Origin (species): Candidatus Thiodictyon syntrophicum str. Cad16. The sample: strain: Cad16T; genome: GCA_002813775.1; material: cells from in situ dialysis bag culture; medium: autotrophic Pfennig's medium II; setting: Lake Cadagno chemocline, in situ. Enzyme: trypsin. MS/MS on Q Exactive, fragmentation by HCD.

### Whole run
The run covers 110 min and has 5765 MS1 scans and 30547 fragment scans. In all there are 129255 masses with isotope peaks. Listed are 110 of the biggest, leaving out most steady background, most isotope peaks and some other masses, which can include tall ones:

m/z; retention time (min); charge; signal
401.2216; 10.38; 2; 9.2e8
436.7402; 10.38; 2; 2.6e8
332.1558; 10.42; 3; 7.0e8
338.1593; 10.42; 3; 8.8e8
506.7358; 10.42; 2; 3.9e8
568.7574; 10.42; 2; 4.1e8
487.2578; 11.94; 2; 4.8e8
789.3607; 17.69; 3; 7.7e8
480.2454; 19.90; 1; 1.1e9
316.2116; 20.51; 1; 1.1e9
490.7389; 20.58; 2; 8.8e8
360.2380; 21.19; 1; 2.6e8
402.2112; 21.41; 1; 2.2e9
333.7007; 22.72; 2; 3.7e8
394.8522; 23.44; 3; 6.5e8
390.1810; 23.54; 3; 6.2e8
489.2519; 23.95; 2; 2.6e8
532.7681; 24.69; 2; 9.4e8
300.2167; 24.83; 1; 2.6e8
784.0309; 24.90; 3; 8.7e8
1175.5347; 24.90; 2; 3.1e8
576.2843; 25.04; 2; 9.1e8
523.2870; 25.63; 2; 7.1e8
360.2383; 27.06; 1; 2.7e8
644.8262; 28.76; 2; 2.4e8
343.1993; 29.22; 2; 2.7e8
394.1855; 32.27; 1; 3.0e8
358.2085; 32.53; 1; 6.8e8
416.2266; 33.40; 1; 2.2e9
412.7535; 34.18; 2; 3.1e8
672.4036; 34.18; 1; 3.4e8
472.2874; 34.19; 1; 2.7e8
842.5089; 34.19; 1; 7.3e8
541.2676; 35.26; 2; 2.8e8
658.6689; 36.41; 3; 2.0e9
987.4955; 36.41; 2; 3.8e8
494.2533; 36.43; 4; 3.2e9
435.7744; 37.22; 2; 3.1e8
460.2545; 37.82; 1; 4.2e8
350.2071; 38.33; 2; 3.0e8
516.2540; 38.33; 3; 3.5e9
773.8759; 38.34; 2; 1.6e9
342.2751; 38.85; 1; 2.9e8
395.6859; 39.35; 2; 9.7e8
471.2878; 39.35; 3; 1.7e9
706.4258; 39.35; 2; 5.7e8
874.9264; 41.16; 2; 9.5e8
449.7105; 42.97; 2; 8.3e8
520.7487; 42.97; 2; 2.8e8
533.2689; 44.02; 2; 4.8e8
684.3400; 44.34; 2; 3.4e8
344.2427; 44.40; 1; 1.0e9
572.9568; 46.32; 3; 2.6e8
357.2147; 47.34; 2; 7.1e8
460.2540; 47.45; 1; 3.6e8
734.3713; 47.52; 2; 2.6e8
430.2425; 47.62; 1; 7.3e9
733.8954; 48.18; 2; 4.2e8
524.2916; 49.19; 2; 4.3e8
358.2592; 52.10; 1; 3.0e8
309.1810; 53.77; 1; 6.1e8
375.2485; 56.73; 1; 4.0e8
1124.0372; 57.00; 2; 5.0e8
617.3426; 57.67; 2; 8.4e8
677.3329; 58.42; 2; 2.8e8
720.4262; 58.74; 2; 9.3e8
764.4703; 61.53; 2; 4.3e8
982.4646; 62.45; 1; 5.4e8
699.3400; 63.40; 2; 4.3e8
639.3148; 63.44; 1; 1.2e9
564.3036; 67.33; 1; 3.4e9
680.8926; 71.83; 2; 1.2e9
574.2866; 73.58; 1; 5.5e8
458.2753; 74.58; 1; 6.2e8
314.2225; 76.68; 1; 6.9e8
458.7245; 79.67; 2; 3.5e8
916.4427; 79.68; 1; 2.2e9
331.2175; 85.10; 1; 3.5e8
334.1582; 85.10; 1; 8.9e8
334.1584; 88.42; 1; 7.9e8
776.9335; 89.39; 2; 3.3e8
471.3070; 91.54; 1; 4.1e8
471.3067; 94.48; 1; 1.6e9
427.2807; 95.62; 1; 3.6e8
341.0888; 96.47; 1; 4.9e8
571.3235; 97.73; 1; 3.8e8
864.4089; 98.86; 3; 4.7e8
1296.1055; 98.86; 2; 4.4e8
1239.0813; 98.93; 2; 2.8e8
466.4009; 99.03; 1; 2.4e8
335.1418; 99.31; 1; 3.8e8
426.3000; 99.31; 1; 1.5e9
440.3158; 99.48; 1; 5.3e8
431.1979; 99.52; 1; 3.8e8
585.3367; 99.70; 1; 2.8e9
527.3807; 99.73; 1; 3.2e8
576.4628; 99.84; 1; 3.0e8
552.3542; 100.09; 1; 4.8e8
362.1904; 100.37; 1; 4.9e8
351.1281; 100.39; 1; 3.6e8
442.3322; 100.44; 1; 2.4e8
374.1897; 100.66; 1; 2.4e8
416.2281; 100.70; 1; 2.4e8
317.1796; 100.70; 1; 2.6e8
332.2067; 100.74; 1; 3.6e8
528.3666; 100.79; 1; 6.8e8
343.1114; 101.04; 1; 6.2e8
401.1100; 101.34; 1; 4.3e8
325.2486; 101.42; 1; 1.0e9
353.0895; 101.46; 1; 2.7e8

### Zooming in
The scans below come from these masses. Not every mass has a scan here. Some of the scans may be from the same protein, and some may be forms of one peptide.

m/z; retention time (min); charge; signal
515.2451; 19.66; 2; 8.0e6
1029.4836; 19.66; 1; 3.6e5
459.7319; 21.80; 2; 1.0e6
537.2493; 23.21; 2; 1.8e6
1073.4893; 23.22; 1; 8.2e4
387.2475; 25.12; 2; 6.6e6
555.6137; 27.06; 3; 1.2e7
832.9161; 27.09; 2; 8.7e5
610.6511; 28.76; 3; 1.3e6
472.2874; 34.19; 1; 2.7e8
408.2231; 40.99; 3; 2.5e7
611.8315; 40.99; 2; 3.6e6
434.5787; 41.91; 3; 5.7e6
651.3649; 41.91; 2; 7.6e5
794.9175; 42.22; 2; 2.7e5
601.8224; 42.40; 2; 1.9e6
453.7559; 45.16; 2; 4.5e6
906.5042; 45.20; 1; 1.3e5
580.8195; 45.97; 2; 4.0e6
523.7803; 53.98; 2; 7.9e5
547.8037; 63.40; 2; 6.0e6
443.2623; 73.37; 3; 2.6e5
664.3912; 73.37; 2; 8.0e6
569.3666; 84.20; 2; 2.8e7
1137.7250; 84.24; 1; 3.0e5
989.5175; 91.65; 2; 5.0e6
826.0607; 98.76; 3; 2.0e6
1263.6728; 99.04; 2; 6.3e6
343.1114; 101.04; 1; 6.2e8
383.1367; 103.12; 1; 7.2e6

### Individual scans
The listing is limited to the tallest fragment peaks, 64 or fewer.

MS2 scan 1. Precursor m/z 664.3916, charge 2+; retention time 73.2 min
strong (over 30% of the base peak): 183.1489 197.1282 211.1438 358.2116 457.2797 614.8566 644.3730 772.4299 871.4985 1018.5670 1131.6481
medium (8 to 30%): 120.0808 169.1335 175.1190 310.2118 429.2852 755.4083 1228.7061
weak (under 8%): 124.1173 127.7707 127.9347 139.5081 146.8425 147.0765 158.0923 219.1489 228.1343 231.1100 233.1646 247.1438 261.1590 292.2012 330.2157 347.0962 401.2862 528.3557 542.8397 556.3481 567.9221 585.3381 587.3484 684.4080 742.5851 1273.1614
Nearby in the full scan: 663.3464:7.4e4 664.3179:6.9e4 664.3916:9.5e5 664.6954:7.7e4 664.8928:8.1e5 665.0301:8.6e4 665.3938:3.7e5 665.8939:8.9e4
Assigned peaks: {"y1+": 175.12, "y3+": 401.29, "y5+": 587.35, "y6+": 644.37, "y7+": 772.43, "y8+": 871.50, "y9+": 1018.57, "y10+": 1131.65, "y11+": 1228.71, "y11++": 614.86, "b2+": 197.13, "b3+": 310.21, "b4+": 457.28, "b5+": 556.35, "b6+": 684.41, "y1-NH3+": 158.09, "y7-NH3+": 755.41, "b3-H2O+": 292.20, "a2+": 169.13, "a4+": 429.29, "a5+": 528.36, "int. PL-CO": 183.15, "int. PL": 211.14, "int. FV-CO": 219.15, "int. VQ": 228.13, "int. LF-CO": 233.16, "int. FV": 247.14, "int. LF": 261.16, "int. PLF": 358.21, "int. PLFVQ": 585.34, "Imm-F": 120.08}
Candidates:
1. VPLFVQGGELIR: secure

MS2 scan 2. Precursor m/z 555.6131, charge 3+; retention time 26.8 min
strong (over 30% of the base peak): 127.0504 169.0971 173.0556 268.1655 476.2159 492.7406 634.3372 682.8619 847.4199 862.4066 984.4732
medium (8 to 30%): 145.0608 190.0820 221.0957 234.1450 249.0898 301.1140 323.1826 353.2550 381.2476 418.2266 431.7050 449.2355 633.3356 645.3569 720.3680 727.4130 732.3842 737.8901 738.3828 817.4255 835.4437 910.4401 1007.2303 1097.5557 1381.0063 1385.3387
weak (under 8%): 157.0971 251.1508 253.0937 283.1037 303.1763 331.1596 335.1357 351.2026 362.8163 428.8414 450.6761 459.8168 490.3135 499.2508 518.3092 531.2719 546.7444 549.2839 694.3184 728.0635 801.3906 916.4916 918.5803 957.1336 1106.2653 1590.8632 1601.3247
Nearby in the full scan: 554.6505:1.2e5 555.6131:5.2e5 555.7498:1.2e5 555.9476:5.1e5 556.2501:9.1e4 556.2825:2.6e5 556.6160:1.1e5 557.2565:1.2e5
Assigned peaks: {"y2+": 234.15, "y4+": 449.24, "y6+": 645.36, "y6++": 323.18, "y7+": 732.38, "y8+": 847.42, "y9+": 984.47, "y9++": 492.74, "y10+": 1097.56, "y10++": 549.28, "y12++": 634.34, "y13++": 682.86, "b2+": 173.06, "b3+": 301.11, "y3-NH3+": 331.16, "y5-NH3+": 531.27, "y14-H2O++": 737.89, "y14-NH3++": 738.38, "b3-H2O+": 283.10, "b8-NH3+": 801.39, "a2+": 145.06, "int. PA": 169.10, "int. IH": 251.15, "int. HD": 253.09, "int. PAV": 268.17, "int. PAVI": 381.25, "int. PVTNS": 499.25, "int. PAVIH": 518.31, "int. PAVIHD": 633.34}
Candidates:
1. GDQPAVIHDSPVTNSK: secure

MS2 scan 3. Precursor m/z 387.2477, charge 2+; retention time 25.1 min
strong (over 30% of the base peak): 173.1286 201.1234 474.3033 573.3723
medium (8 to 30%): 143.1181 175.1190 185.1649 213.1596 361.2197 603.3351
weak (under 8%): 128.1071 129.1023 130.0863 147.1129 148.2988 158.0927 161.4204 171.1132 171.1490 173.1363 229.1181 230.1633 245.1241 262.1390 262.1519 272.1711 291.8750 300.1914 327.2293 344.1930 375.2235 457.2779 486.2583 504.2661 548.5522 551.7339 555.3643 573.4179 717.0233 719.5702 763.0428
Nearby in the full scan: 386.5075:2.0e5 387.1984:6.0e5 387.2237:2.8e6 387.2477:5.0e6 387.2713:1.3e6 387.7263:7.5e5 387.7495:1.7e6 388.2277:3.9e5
Assigned peaks: {"y1+": 175.12, "y2+": 262.15, "y3+": 361.22, "y4+": 474.30, "y5+": 573.37, "b2+": 201.12, "b3+": 300.19, "y1-NH3+": 158.09, "y2-NH3+": 245.12, "y3-NH3+": 344.19, "y4-NH3+": 457.28, "y5-H2O+": 555.36, "a2+": 173.13, "int. VI-CO": 185.16, "int. VI": 213.16}
Candidates:
1. TVVIVSR: secure

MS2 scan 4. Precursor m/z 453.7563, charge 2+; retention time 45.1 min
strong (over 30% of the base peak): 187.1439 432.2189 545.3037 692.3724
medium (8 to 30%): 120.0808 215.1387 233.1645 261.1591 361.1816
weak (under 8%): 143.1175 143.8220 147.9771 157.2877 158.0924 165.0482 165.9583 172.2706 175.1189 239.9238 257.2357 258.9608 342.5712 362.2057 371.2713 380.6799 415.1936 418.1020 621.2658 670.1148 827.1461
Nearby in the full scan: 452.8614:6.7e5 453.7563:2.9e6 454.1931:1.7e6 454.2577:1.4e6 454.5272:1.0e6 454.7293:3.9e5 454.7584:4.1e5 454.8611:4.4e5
Assigned peaks: {"y1+": 175.12, "y3+": 361.18, "y4+": 432.22, "y5+": 545.30, "y6+": 692.37, "b2+": 215.14, "b3+": 362.21, "y1-NH3+": 158.09, "y4-NH3+": 415.19, "a2+": 187.14, "int. LF-CO": 233.16, "int. LF": 261.16, "Imm-F": 120.08}
Candidates:
1. TLFLAGER: secure

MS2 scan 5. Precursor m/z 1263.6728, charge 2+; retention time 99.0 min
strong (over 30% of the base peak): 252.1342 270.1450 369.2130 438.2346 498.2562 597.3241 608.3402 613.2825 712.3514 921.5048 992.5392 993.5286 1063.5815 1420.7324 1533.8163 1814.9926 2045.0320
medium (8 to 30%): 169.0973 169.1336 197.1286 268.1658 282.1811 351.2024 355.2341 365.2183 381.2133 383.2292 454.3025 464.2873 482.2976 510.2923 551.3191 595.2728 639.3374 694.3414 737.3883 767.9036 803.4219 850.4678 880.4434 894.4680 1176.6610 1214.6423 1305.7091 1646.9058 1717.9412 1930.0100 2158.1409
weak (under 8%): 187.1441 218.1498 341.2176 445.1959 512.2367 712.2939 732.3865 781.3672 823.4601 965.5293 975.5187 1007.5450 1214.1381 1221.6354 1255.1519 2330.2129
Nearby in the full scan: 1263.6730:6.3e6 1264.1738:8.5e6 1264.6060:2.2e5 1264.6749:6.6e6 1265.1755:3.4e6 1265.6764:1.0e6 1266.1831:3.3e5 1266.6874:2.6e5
Assigned peaks: {"y2+": 218.15, "y3+": 381.21, "y4+": 438.23, "y5+": 551.32, "y6+": 608.34, "y7+": 737.39, "y8+": 850.47, "y9+": 921.50, "y10+": 992.54, "y11+": 1063.58, "y12+": 1176.66, "y13+": 1305.71, "y14+": 1420.73, "y15+": 1533.82, "y16+": 1646.91, "y17+": 1717.94, "y18+": 1814.99, "y19+": 1930.01, "y20+": 2045.03, "y21+": 2158.14, "y23+": 2330.21, "y24++": 1214.14, "b2+": 197.13, "b3+": 268.17, "b4+": 369.21, "b5+": 482.30, "b6+": 597.32, "b7+": 712.35, "b9+": 880.44, "b10+": 993.53, "b12+": 1221.64, "b4-H2O+": 351.20, "b5-H2O+": 464.29, "b7-H2O+": 694.34, "b10-H2O+": 975.52, "a2+": 169.13, "a4+": 341.22, "a5+": 454.30, "a10+": 965.53, "precursor-NH3++": 1255.15, "int. PA": 169.10, "int. PAT-H2O": 252.13, "int. PAT": 270.15, "int. PAI": 282.18, "int. PATI": 383.23, "int. TIDD": 445.20, "int. PATID": 498.26, "int. PAILD": 510.29, "int. PATIDD": 613.28, "int. PAILDE": 639.34, "y24++ isotope": 1214.64}
Candidates:
1. VPATIDDPAILDEIAAALEGIGYAK: secure

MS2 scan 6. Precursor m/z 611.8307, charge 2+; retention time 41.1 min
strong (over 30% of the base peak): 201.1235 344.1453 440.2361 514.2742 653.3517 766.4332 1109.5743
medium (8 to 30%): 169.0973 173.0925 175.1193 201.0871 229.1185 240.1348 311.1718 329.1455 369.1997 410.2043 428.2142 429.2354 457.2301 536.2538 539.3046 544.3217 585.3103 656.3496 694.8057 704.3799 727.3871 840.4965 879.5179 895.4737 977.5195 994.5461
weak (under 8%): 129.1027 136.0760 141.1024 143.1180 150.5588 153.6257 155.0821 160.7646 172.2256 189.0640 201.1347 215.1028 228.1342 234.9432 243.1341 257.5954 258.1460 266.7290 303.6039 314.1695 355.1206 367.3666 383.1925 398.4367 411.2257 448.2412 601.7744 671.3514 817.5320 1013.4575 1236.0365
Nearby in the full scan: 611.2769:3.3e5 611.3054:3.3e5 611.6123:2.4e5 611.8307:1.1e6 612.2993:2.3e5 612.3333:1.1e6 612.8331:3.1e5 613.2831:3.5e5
Assigned peaks: {"y1+": 175.12, "y3+": 369.20, "y4+": 440.24, "y5+": 539.30, "y6+": 653.35, "y7+": 766.43, "y8+": 879.52, "y9+": 994.55, "y10+": 1109.57, "b2+": 229.12, "b3+": 344.15, "b4+": 457.23, "y9-NH3+": 977.52, "a2+": 201.12, "a4+": 429.24, "int. IN": 228.13}
Candidates:
1. IDDIINVAGHR: secure

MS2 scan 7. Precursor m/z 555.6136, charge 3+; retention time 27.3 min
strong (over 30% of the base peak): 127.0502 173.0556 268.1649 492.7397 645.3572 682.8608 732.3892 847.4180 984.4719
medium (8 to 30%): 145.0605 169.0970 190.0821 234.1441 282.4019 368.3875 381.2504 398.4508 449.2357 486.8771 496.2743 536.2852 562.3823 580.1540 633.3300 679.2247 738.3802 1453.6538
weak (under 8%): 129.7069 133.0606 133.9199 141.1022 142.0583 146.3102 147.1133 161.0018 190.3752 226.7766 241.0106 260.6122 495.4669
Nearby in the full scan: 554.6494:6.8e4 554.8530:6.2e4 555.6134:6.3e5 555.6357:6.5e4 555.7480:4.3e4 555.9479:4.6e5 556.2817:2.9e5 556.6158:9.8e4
Same precursor as scan 2. Recurring here: scan 2's y2+, y4+, y6+, y7+, y8+, y9+, y9++ and y13++.
Assigned peaks: {"y1+": 147.11, "y2+": 234.14, "y4+": 449.24, "y6+": 645.36, "y7+": 732.39, "y8+": 847.42, "y9+": 984.47, "y9++": 492.74, "y13++": 682.86, "b2+": 173.06, "y14-NH3++": 738.38, "a2+": 145.06, "int. PA-CO": 141.10, "int. PA": 169.10, "int. PAV": 268.16, "int. PAVI": 381.25}
Candidates:
1. GDQPAVIHDSPVTNSK: secure

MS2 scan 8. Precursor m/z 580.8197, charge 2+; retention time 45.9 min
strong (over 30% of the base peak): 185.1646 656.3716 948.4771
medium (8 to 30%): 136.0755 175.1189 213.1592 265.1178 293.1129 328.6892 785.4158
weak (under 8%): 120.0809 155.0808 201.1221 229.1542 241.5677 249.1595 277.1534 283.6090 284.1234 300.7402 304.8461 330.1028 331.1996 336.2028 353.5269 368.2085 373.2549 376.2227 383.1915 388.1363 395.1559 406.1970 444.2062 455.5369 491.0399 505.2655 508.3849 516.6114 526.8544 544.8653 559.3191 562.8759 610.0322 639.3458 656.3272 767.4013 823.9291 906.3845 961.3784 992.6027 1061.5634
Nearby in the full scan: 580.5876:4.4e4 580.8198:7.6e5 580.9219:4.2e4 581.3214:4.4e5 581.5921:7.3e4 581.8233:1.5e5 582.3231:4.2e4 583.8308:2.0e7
Assigned peaks: {"y1+": 175.12, "y3+": 373.25, "y5+": 559.32, "y6+": 656.37, "y6++": 328.69, "y7+": 785.42, "y8+": 948.48, "y9+": 1061.56, "b2+": 213.16, "b3+": 376.22, "b4+": 505.27, "y6-NH3+": 639.35, "y7-H2O+": 767.40, "a2+": 185.16, "int. PG": 155.08, "int. LY-CO": 249.16, "int. YE-CO": 265.12, "int. LY": 277.15, "int. EPG": 284.12, "int. YE": 293.11, "int. PGEV": 383.19, "int. LYE": 406.20, "Imm-Y": 136.08}
Candidates:
1. VLYEPGEVVR: secure

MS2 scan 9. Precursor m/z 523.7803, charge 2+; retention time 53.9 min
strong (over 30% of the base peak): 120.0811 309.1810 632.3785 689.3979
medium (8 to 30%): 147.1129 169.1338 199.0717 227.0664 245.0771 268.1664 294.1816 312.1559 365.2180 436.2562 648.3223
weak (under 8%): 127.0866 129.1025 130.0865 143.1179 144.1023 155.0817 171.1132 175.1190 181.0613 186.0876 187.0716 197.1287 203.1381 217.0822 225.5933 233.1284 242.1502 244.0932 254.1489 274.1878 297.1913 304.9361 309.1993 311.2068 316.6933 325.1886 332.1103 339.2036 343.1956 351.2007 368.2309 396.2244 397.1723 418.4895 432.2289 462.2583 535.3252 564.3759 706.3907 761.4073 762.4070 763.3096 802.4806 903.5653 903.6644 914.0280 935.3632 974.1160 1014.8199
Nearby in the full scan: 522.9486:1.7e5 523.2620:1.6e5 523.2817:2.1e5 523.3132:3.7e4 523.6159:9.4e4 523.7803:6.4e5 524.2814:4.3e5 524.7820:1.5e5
Assigned peaks: {"y1+": 147.11, "y2+": 294.18, "y3+": 365.22, "y4+": 436.26, "y5+": 535.33, "y5++": 268.17, "y6+": 632.38, "y6++": 316.69, "y7+": 689.40, "y8+": 802.48, "b2+": 245.08, "y1-H2O+": 129.10, "y1-NH3+": 130.09, "b2-H2O+": 227.07, "b4-H2O+": 397.17, "a2+": 217.08, "int. GP-CO": 127.09, "int. IG-CO": 143.12, "int. GP": 155.08, "int. PV-CO": 169.13, "int. IG": 171.11, "int. PV": 197.13, "int. VAA": 242.15, "int. GPV": 254.15, "int. GPVA": 325.19, "int. PVAA": 339.20, "Imm-F": 120.08}
Candidates:
1. EDIGPVAAFK: secure

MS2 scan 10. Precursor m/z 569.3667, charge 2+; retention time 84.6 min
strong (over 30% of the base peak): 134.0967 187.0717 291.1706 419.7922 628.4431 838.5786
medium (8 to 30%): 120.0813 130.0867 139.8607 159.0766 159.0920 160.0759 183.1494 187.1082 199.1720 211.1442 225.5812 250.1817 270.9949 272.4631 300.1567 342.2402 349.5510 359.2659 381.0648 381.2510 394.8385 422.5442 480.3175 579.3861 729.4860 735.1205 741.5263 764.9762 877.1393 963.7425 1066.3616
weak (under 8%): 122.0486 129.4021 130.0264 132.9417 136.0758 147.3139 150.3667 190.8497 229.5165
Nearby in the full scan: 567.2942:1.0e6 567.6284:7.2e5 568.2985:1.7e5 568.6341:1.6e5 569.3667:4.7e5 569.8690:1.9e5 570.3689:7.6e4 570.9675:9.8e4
Assigned peaks: {"y3+": 359.27, "y6+": 628.44, "y7+": 741.53, "y8+": 838.58, "y8++": 419.79, "b2+": 187.07, "b3+": 300.16, "y1-NH3+": 130.09, "y3-NH3+": 342.24, "a2+": 159.08, "int. LPLG": 381.25, "int. PLGLV": 480.32, "int. PLGLVV": 579.39}
Candidates:
1. GELPLGLVVLK: secure

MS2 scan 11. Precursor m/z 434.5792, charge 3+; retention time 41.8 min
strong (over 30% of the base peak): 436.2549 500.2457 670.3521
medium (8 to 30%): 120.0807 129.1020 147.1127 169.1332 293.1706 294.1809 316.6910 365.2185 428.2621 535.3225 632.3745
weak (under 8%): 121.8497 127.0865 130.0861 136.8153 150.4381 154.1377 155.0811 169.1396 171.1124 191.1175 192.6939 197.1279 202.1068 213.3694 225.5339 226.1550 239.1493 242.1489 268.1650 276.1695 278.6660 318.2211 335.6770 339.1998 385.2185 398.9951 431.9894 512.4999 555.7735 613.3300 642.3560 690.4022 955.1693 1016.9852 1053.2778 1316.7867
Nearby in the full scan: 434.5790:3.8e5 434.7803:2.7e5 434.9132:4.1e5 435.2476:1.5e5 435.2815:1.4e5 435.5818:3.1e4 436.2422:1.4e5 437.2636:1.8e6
Compared with scan 9, this peptide measures about 255.17 Da heavier. Recurring here: scan 9's y1+, y2+, y3+, y4+, y5+, y5++, y6+ and y6++. Shifted by that mass: scan 9's b2+ to 500.25 (b4+ here).
Assigned peaks: {"y1+": 147.11, "y2+": 294.18, "y3+": 365.22, "y4+": 436.25, "y5+": 535.32, "y5++": 268.17, "y6+": 632.37, "y6++": 316.69, "b3+": 385.22, "b4+": 500.25, "b5+": 613.33, "b6+": 670.35, "b6++": 335.68, "y1-H2O+": 129.10, "y1-NH3+": 130.09, "y2-H2O+": 276.17, "b2-NH3+": 239.15, "b2-NH3++": 120.08, "a6+": 642.36, "int. GP-CO": 127.09, "int. GP": 155.08, "int. PV-CO": 169.13, "int. IG": 171.11, "int. PV": 197.13, "int. VAA": 242.15, "int. PVAA": 339.20}
Candidates:
1. VREDIGPVAAFK: secure

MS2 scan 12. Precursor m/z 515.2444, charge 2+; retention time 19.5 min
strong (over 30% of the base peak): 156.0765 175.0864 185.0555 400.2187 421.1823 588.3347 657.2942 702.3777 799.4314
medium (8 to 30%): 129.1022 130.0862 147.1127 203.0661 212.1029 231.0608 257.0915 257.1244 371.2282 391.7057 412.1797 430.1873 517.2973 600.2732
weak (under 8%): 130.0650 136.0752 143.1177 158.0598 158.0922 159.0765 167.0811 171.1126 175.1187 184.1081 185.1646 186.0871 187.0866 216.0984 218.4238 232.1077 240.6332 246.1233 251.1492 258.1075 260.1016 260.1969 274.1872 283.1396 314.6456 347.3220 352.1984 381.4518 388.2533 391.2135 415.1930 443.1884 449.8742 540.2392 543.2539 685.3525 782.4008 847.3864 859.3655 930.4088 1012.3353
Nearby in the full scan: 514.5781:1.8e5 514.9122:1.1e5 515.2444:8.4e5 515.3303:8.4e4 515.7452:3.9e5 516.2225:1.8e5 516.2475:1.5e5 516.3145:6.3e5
Assigned peaks: {"y1+": 147.11, "y2+": 260.20, "y3+": 388.25, "y4+": 517.30, "y5+": 588.33, "y6+": 702.38, "y7+": 799.43, "y7++": 400.22, "b2+": 231.06, "y1-H2O+": 129.10, "y1-NH3+": 130.09, "y3-NH3+": 371.23, "y6-NH3+": 685.35, "y7-NH3+": 782.40, "y7-H2O++": 391.21, "y7-NH3++": 391.71, "a2+": 203.07, "int. NA-CO": 158.09, "int. PN-CO": 184.11, "int. NA": 186.09, "int. PN": 212.10, "int. EQ": 258.11, "int. PNA": 283.14, "int. PNAE": 412.18, "int. NAEQ": 443.19, "int. PNAEQ": 540.24}
Candidates:
1. DDPNAEQLK: secure

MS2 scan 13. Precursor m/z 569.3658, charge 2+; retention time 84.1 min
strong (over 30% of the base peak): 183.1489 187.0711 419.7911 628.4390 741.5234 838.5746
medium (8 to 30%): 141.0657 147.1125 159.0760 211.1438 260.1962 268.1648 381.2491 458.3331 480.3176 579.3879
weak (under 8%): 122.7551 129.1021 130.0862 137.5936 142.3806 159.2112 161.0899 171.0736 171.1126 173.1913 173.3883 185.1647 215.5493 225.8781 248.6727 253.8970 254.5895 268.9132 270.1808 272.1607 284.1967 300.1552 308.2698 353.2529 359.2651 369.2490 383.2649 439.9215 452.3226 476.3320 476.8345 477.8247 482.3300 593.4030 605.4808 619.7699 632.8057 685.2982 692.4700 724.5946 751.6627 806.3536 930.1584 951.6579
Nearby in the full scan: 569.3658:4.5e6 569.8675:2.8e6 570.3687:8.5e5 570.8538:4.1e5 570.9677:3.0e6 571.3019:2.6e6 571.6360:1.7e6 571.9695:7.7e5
The same precursor as scan 10. Recurring here: scan 10's b2+, b3+, y3+, y6+, y7+, y8+ and y8++.
Assigned peaks: {"y1+": 147.11, "y2+": 260.20, "y3+": 359.27, "y4+": 458.33, "y6+": 628.44, "y7+": 741.52, "y8+": 838.57, "y8++": 419.79, "y9+": 951.66, "y9++": 476.33, "b2+": 187.07, "b3+": 300.16, "y1-H2O+": 129.10, "y1-NH3+": 130.09, "a2+": 159.08, "a3+": 272.16, "int. LG": 171.11, "int. LP-CO": 183.15, "int. LP": 211.14, "int. PLG": 268.16, "int. GLV": 270.18, "int. LGL": 284.20, "int. GLVV": 369.25, "int. LPLG": 381.25, "int. LGLV": 383.26, "int. PLGLV": 480.32, "int. PLGLVV": 579.39}
Candidates:
1. GELPLGLVVLK: secure

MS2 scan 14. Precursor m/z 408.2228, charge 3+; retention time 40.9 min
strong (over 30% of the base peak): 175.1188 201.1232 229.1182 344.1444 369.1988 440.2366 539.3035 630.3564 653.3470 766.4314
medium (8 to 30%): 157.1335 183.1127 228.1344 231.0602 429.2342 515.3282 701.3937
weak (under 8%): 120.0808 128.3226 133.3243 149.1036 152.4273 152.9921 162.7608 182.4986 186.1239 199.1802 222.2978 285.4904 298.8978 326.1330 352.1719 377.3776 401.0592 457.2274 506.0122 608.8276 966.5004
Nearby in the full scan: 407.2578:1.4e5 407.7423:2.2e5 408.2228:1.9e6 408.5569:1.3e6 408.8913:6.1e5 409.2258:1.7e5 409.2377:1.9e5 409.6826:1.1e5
Same neutral mass as scan 6, in a different charge state and at about the same time. Recurring here: scan 6's b3+, b4+, y1+, y3+, y4+, y5+, y6+ and y7+.
Assigned peaks: {"y1+": 175.12, "y3+": 369.20, "y4+": 440.24, "y5+": 539.30, "y6+": 653.35, "y7+": 766.43, "b2+": 229.12, "b3+": 344.14, "b4+": 457.23, "y3-NH3+": 352.17, "b3-H2O+": 326.13, "a2+": 201.12, "a4+": 429.23, "int. IN": 228.13, "int. DD": 231.06}
Candidates:
1. IDDIINVAGHR: secure

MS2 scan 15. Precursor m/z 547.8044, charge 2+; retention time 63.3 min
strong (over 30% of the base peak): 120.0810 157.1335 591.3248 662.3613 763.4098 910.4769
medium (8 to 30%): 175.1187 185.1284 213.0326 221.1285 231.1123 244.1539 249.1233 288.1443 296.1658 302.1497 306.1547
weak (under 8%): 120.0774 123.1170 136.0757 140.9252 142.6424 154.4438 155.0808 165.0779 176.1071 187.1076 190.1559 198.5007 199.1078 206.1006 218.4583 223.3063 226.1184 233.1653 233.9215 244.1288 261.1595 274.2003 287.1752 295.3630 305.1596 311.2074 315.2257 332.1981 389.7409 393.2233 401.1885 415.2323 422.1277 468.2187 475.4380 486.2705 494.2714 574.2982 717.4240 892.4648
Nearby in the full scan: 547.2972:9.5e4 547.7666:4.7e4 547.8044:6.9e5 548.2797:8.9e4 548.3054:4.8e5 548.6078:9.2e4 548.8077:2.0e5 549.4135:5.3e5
Assigned peaks: {"y1+": 175.12, "y3+": 393.22, "y4+": 494.27, "y5+": 591.32, "y5++": 296.17, "y6+": 662.36, "y7+": 763.41, "y8+": 910.48, "b2+": 185.13, "b3+": 332.20, "y2-NH3+": 305.16, "y5-NH3+": 574.30, "y8-H2O+": 892.46, "b4-H2O+": 415.23, "b5-H2O+": 486.27, "a2+": 157.13, "int. PT": 199.11, "int. FT-CO": 221.13, "int. FT-H2O": 231.11, "int. LF-CO": 233.17, "int. FT": 249.12, "int. LF": 261.16, "Imm-F": 120.08}
Candidates:
1. ALFTAPTAFR: secure

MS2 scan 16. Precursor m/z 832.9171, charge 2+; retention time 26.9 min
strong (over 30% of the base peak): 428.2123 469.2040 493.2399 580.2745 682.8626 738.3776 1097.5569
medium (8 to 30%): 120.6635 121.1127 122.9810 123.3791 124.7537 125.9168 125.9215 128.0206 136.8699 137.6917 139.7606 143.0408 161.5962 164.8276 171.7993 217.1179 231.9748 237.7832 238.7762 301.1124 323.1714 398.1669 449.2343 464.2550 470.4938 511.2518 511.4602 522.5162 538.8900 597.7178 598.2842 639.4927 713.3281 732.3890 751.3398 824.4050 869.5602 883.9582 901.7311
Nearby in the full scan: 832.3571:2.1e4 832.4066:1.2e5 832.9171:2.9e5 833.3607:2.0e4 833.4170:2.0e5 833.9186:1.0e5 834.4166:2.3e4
The same neutral mass as scan 7, in a different charge state and at about the same time. Recurring here: that scan's y4+, y7+ and y13++.
Assigned peaks: {"y4+": 449.23, "y7+": 732.39, "y10+": 1097.56, "y13++": 682.86, "b3+": 301.11, "b4+": 398.17, "b5+": 469.20, "y2-NH3+": 217.12, "y14-NH3++": 738.38, "precursor-NH3++": 824.41}
Candidates:
1. GDQPAVIHDSPVTNSK: probable

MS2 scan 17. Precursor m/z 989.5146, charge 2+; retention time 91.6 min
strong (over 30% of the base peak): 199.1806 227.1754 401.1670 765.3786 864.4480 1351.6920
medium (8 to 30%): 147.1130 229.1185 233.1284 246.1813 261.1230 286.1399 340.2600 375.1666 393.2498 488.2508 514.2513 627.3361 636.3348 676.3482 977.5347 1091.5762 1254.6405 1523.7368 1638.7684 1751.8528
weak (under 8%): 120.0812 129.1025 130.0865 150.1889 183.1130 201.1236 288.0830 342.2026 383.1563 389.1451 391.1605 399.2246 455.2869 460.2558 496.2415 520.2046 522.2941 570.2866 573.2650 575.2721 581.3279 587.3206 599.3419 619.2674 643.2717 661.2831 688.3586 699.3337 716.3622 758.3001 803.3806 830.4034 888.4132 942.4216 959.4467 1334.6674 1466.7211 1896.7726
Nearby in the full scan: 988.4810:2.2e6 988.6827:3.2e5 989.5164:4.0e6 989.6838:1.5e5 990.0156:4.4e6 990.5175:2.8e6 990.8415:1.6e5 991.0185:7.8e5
Assigned peaks: {"y1+": 147.11, "y2+": 246.18, "y3+": 393.25, "y4+": 522.29, "y5+": 636.33, "y6+": 765.38, "y7+": 864.45, "y8+": 977.53, "y9+": 1091.58, "y10+": 1254.64, "y11+": 1351.69, "y11++": 676.35, "y12+": 1466.72, "y13+": 1523.74, "y14+": 1638.77, "y15+": 1751.85, "b2+": 227.18, "b3+": 340.26, "b4+": 455.29, "b6+": 627.34, "y1-H2O+": 129.10, "y1-NH3+": 130.09, "y11-NH3+": 1334.67, "a2+": 199.18, "a6+": 599.34, "int. LD-CO": 201.12, "int. LD": 229.12, "int. PY-CO": 233.13, "int. PY": 261.12, "int. LDG": 286.14, "int. DGD": 288.08, "int. ILD": 342.20, "int. PYN": 375.17, "int. NEF": 391.16, "int. ILDG": 399.22, "int. LDGD": 401.17, "int. PYNI": 488.25, "int. ENEF": 520.20, "int. PYNIV": 587.32, "int. PYNIVE": 716.36, "Imm-F": 120.08}
Candidates:
1. IILDGDPYNIVENEFVK: secure

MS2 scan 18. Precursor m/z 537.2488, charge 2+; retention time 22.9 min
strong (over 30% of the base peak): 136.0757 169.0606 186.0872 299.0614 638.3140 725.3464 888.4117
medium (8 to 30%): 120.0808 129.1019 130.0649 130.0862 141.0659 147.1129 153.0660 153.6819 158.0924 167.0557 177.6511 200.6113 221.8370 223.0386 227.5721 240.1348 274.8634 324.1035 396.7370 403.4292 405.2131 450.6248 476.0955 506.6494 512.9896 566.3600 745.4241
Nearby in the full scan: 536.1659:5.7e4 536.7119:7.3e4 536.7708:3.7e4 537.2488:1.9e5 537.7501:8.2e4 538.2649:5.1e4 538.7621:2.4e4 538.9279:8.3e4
Assigned peaks: {"y1+": 147.11, "y5+": 638.31, "y6+": 725.35, "y7+": 888.41, "b2+": 186.09, "y1-H2O+": 129.10, "y1-NH3+": 130.09, "y3-H2O+": 405.21, "b2-NH3+": 169.06, "a2+": 158.09, "Imm-F": 120.08, "Imm-Y": 136.08}
Candidates:
1. ANYSTNEFK: secure

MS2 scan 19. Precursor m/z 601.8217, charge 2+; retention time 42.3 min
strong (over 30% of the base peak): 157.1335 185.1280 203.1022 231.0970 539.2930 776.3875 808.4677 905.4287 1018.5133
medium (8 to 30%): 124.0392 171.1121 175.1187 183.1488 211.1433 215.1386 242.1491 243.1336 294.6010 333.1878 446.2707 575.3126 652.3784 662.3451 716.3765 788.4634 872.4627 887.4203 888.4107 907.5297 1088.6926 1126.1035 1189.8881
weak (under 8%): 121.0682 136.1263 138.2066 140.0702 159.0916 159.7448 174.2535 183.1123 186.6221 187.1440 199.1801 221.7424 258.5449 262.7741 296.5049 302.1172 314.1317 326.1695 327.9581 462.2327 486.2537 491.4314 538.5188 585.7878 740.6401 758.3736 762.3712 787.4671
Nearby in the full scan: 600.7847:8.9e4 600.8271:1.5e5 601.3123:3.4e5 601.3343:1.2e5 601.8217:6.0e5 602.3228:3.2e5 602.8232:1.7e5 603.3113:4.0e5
Assigned peaks: {"y1+": 175.12, "y3+": 333.19, "y4+": 446.27, "y5+": 575.31, "y6+": 662.35, "y7+": 776.39, "y8+": 905.43, "y9+": 1018.51, "b2+": 185.13, "y7-H2O+": 758.37, "y8-H2O+": 887.42, "y8-NH3+": 888.41, "a2+": 157.13, "int. LE-CO": 215.14, "int. LE": 243.13}
Candidates:
1. ALLENSELSAR: secure

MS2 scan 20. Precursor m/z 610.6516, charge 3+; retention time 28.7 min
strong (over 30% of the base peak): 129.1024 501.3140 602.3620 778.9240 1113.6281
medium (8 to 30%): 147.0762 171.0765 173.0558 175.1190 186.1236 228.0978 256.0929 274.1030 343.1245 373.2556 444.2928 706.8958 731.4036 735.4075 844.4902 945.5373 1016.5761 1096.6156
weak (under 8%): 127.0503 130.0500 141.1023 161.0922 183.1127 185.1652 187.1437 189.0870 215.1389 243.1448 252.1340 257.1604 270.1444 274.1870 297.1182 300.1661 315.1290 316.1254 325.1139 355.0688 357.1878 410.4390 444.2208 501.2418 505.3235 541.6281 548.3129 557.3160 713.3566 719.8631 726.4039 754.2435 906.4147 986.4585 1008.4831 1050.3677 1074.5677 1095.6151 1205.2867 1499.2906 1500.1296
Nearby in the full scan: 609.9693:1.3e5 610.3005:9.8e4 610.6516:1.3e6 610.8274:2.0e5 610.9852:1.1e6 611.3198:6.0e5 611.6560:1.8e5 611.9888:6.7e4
Assigned peaks: {"y1+": 175.12, "y2+": 274.19, "y3+": 373.26, "y4+": 444.29, "y5+": 501.31, "y6+": 602.36, "y7+": 731.40, "y8+": 844.49, "y9+": 945.54, "y10+": 1016.58, "y11+": 1113.63, "y11++": 557.32, "y15++": 706.90, "y16++": 735.41, "y17++": 778.92, "b2+": 173.06, "b3+": 274.10, "b12+": 986.46, "y2-NH3+": 257.16, "y11-H2O+": 1095.62, "y11-H2O++": 548.31, "y16-H2O++": 726.40, "b3-H2O+": 256.09, "b4-H2O+": 343.12, "int. TS-CO": 161.09, "int. TS-H2O": 171.08, "int. GK": 186.12, "int. TL-CO": 187.14, "int. TS": 189.09, "int. TL": 215.14, "int. GGK": 243.14, "int. PAT-H2O": 252.13, "int. PAT": 270.14, "int. GGGK": 300.17}
Candidates:
1. GDTSGGGGKPATLETGAVVR: secure

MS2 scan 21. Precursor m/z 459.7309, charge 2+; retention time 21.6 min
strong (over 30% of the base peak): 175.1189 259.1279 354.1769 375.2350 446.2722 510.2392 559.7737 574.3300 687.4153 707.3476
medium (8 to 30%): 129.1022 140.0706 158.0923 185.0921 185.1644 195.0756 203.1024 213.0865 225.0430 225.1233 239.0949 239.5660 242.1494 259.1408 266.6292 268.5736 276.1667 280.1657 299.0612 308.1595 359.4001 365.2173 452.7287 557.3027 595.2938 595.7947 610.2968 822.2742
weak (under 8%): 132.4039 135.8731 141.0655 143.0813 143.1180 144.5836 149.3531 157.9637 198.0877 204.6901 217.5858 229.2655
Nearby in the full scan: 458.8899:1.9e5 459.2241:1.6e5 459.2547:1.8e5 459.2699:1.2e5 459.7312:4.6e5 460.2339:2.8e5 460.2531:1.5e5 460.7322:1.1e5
Assigned peaks: none
Candidates: no reliable match

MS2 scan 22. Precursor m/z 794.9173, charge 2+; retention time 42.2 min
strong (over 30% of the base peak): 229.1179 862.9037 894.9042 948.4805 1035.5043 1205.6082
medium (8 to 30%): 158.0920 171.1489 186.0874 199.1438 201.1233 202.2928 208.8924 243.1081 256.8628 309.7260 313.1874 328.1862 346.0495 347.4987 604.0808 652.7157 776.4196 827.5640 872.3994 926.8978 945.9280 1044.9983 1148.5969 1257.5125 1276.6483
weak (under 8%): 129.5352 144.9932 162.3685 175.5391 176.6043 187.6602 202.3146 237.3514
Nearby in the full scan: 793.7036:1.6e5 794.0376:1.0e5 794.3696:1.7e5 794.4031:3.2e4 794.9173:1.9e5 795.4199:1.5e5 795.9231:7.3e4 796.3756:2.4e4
Assigned peaks: {"y8+": 776.42, "y10+": 948.48, "y11+": 1035.50, "y12+": 1148.60, "y13+": 1205.61, "y14+": 1276.65, "b2+": 199.14, "b3+": 313.19, "y1-NH3+": 158.09, "a2+": 171.15, "int. NA": 186.09, "int. LS": 201.12, "int. NAG": 243.11}
Candidates:
1. VVNAGLSGDTTAGGLTR: probable

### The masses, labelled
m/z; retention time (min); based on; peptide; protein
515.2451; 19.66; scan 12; DDPNAEQLK; prpE
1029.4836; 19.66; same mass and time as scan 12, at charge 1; DDPNAEQLK; prpE
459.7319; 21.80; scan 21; not assigned; -
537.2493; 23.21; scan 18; ANYSTNEFK; efp
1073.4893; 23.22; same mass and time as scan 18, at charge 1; ANYSTNEFK; efp
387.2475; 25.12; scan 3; TVVIVSR; prpE
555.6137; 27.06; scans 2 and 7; GDQPAVIHDSPVTNSK; prpE
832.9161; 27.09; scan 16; GDQPAVIHDSPVTNSK; prpE
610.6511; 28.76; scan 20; GDTSGGGGKPATLETGAVVR; efp
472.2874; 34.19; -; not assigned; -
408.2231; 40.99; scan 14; IDDIINVAGHR; prpE
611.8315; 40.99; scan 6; IDDIINVAGHR; prpE
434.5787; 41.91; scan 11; VREDIGPVAAFK; prpE
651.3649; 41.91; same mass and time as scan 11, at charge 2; VREDIGPVAAFK; prpE
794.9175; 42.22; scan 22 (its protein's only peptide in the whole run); VVNAGLSGDTTAGGLTR; Arylesterase (A0A2K8U6U2) (rests on one peptide)
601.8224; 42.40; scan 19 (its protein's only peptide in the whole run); ALLENSELSAR; hslV (rests on one peptide)
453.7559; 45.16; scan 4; TLFLAGER; prpE
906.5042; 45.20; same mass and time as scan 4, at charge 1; TLFLAGER; prpE
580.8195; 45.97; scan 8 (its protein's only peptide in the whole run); VLYEPGEVVR; nusG (rests on one peptide)
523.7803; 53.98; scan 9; EDIGPVAAFK; prpE
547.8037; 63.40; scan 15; ALFTAPTAFR; prpE
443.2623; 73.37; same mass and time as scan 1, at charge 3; VPLFVQGGELIR; efp
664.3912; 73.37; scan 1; VPLFVQGGELIR; efp
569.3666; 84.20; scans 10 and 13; GELPLGLVVLK; prpE
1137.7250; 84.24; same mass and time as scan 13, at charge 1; GELPLGLVVLK; prpE
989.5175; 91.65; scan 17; IILDGDPYNIVENEFVK; efp
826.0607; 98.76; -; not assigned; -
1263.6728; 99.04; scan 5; VPATIDDPAILDEIAAALEGIGYAK; prpE
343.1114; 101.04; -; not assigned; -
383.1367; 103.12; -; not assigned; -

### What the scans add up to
- Scans 1, 17, 18 and 20: 4 peptides of Elongation factor P (efp, A0A2K8U8I7, Candidatus Thiodictyon). These scans cover residues 2-10, 15-31 and 144-175 of its 189 residues.
- Scans 2, 3, 4, 5, 6, 7, 9, 10, 11, 12, 13, 14, 15 and 16: 10 peptides of Propionyl-CoA synthetase (prpE, A0A2K8U1W4, Candidatus Thiodictyon). These scans cover residues 66-81, 328-337, 342-350, 359-366, 493-503, 533-543, 561-579 and 604-628 of its 630 residues.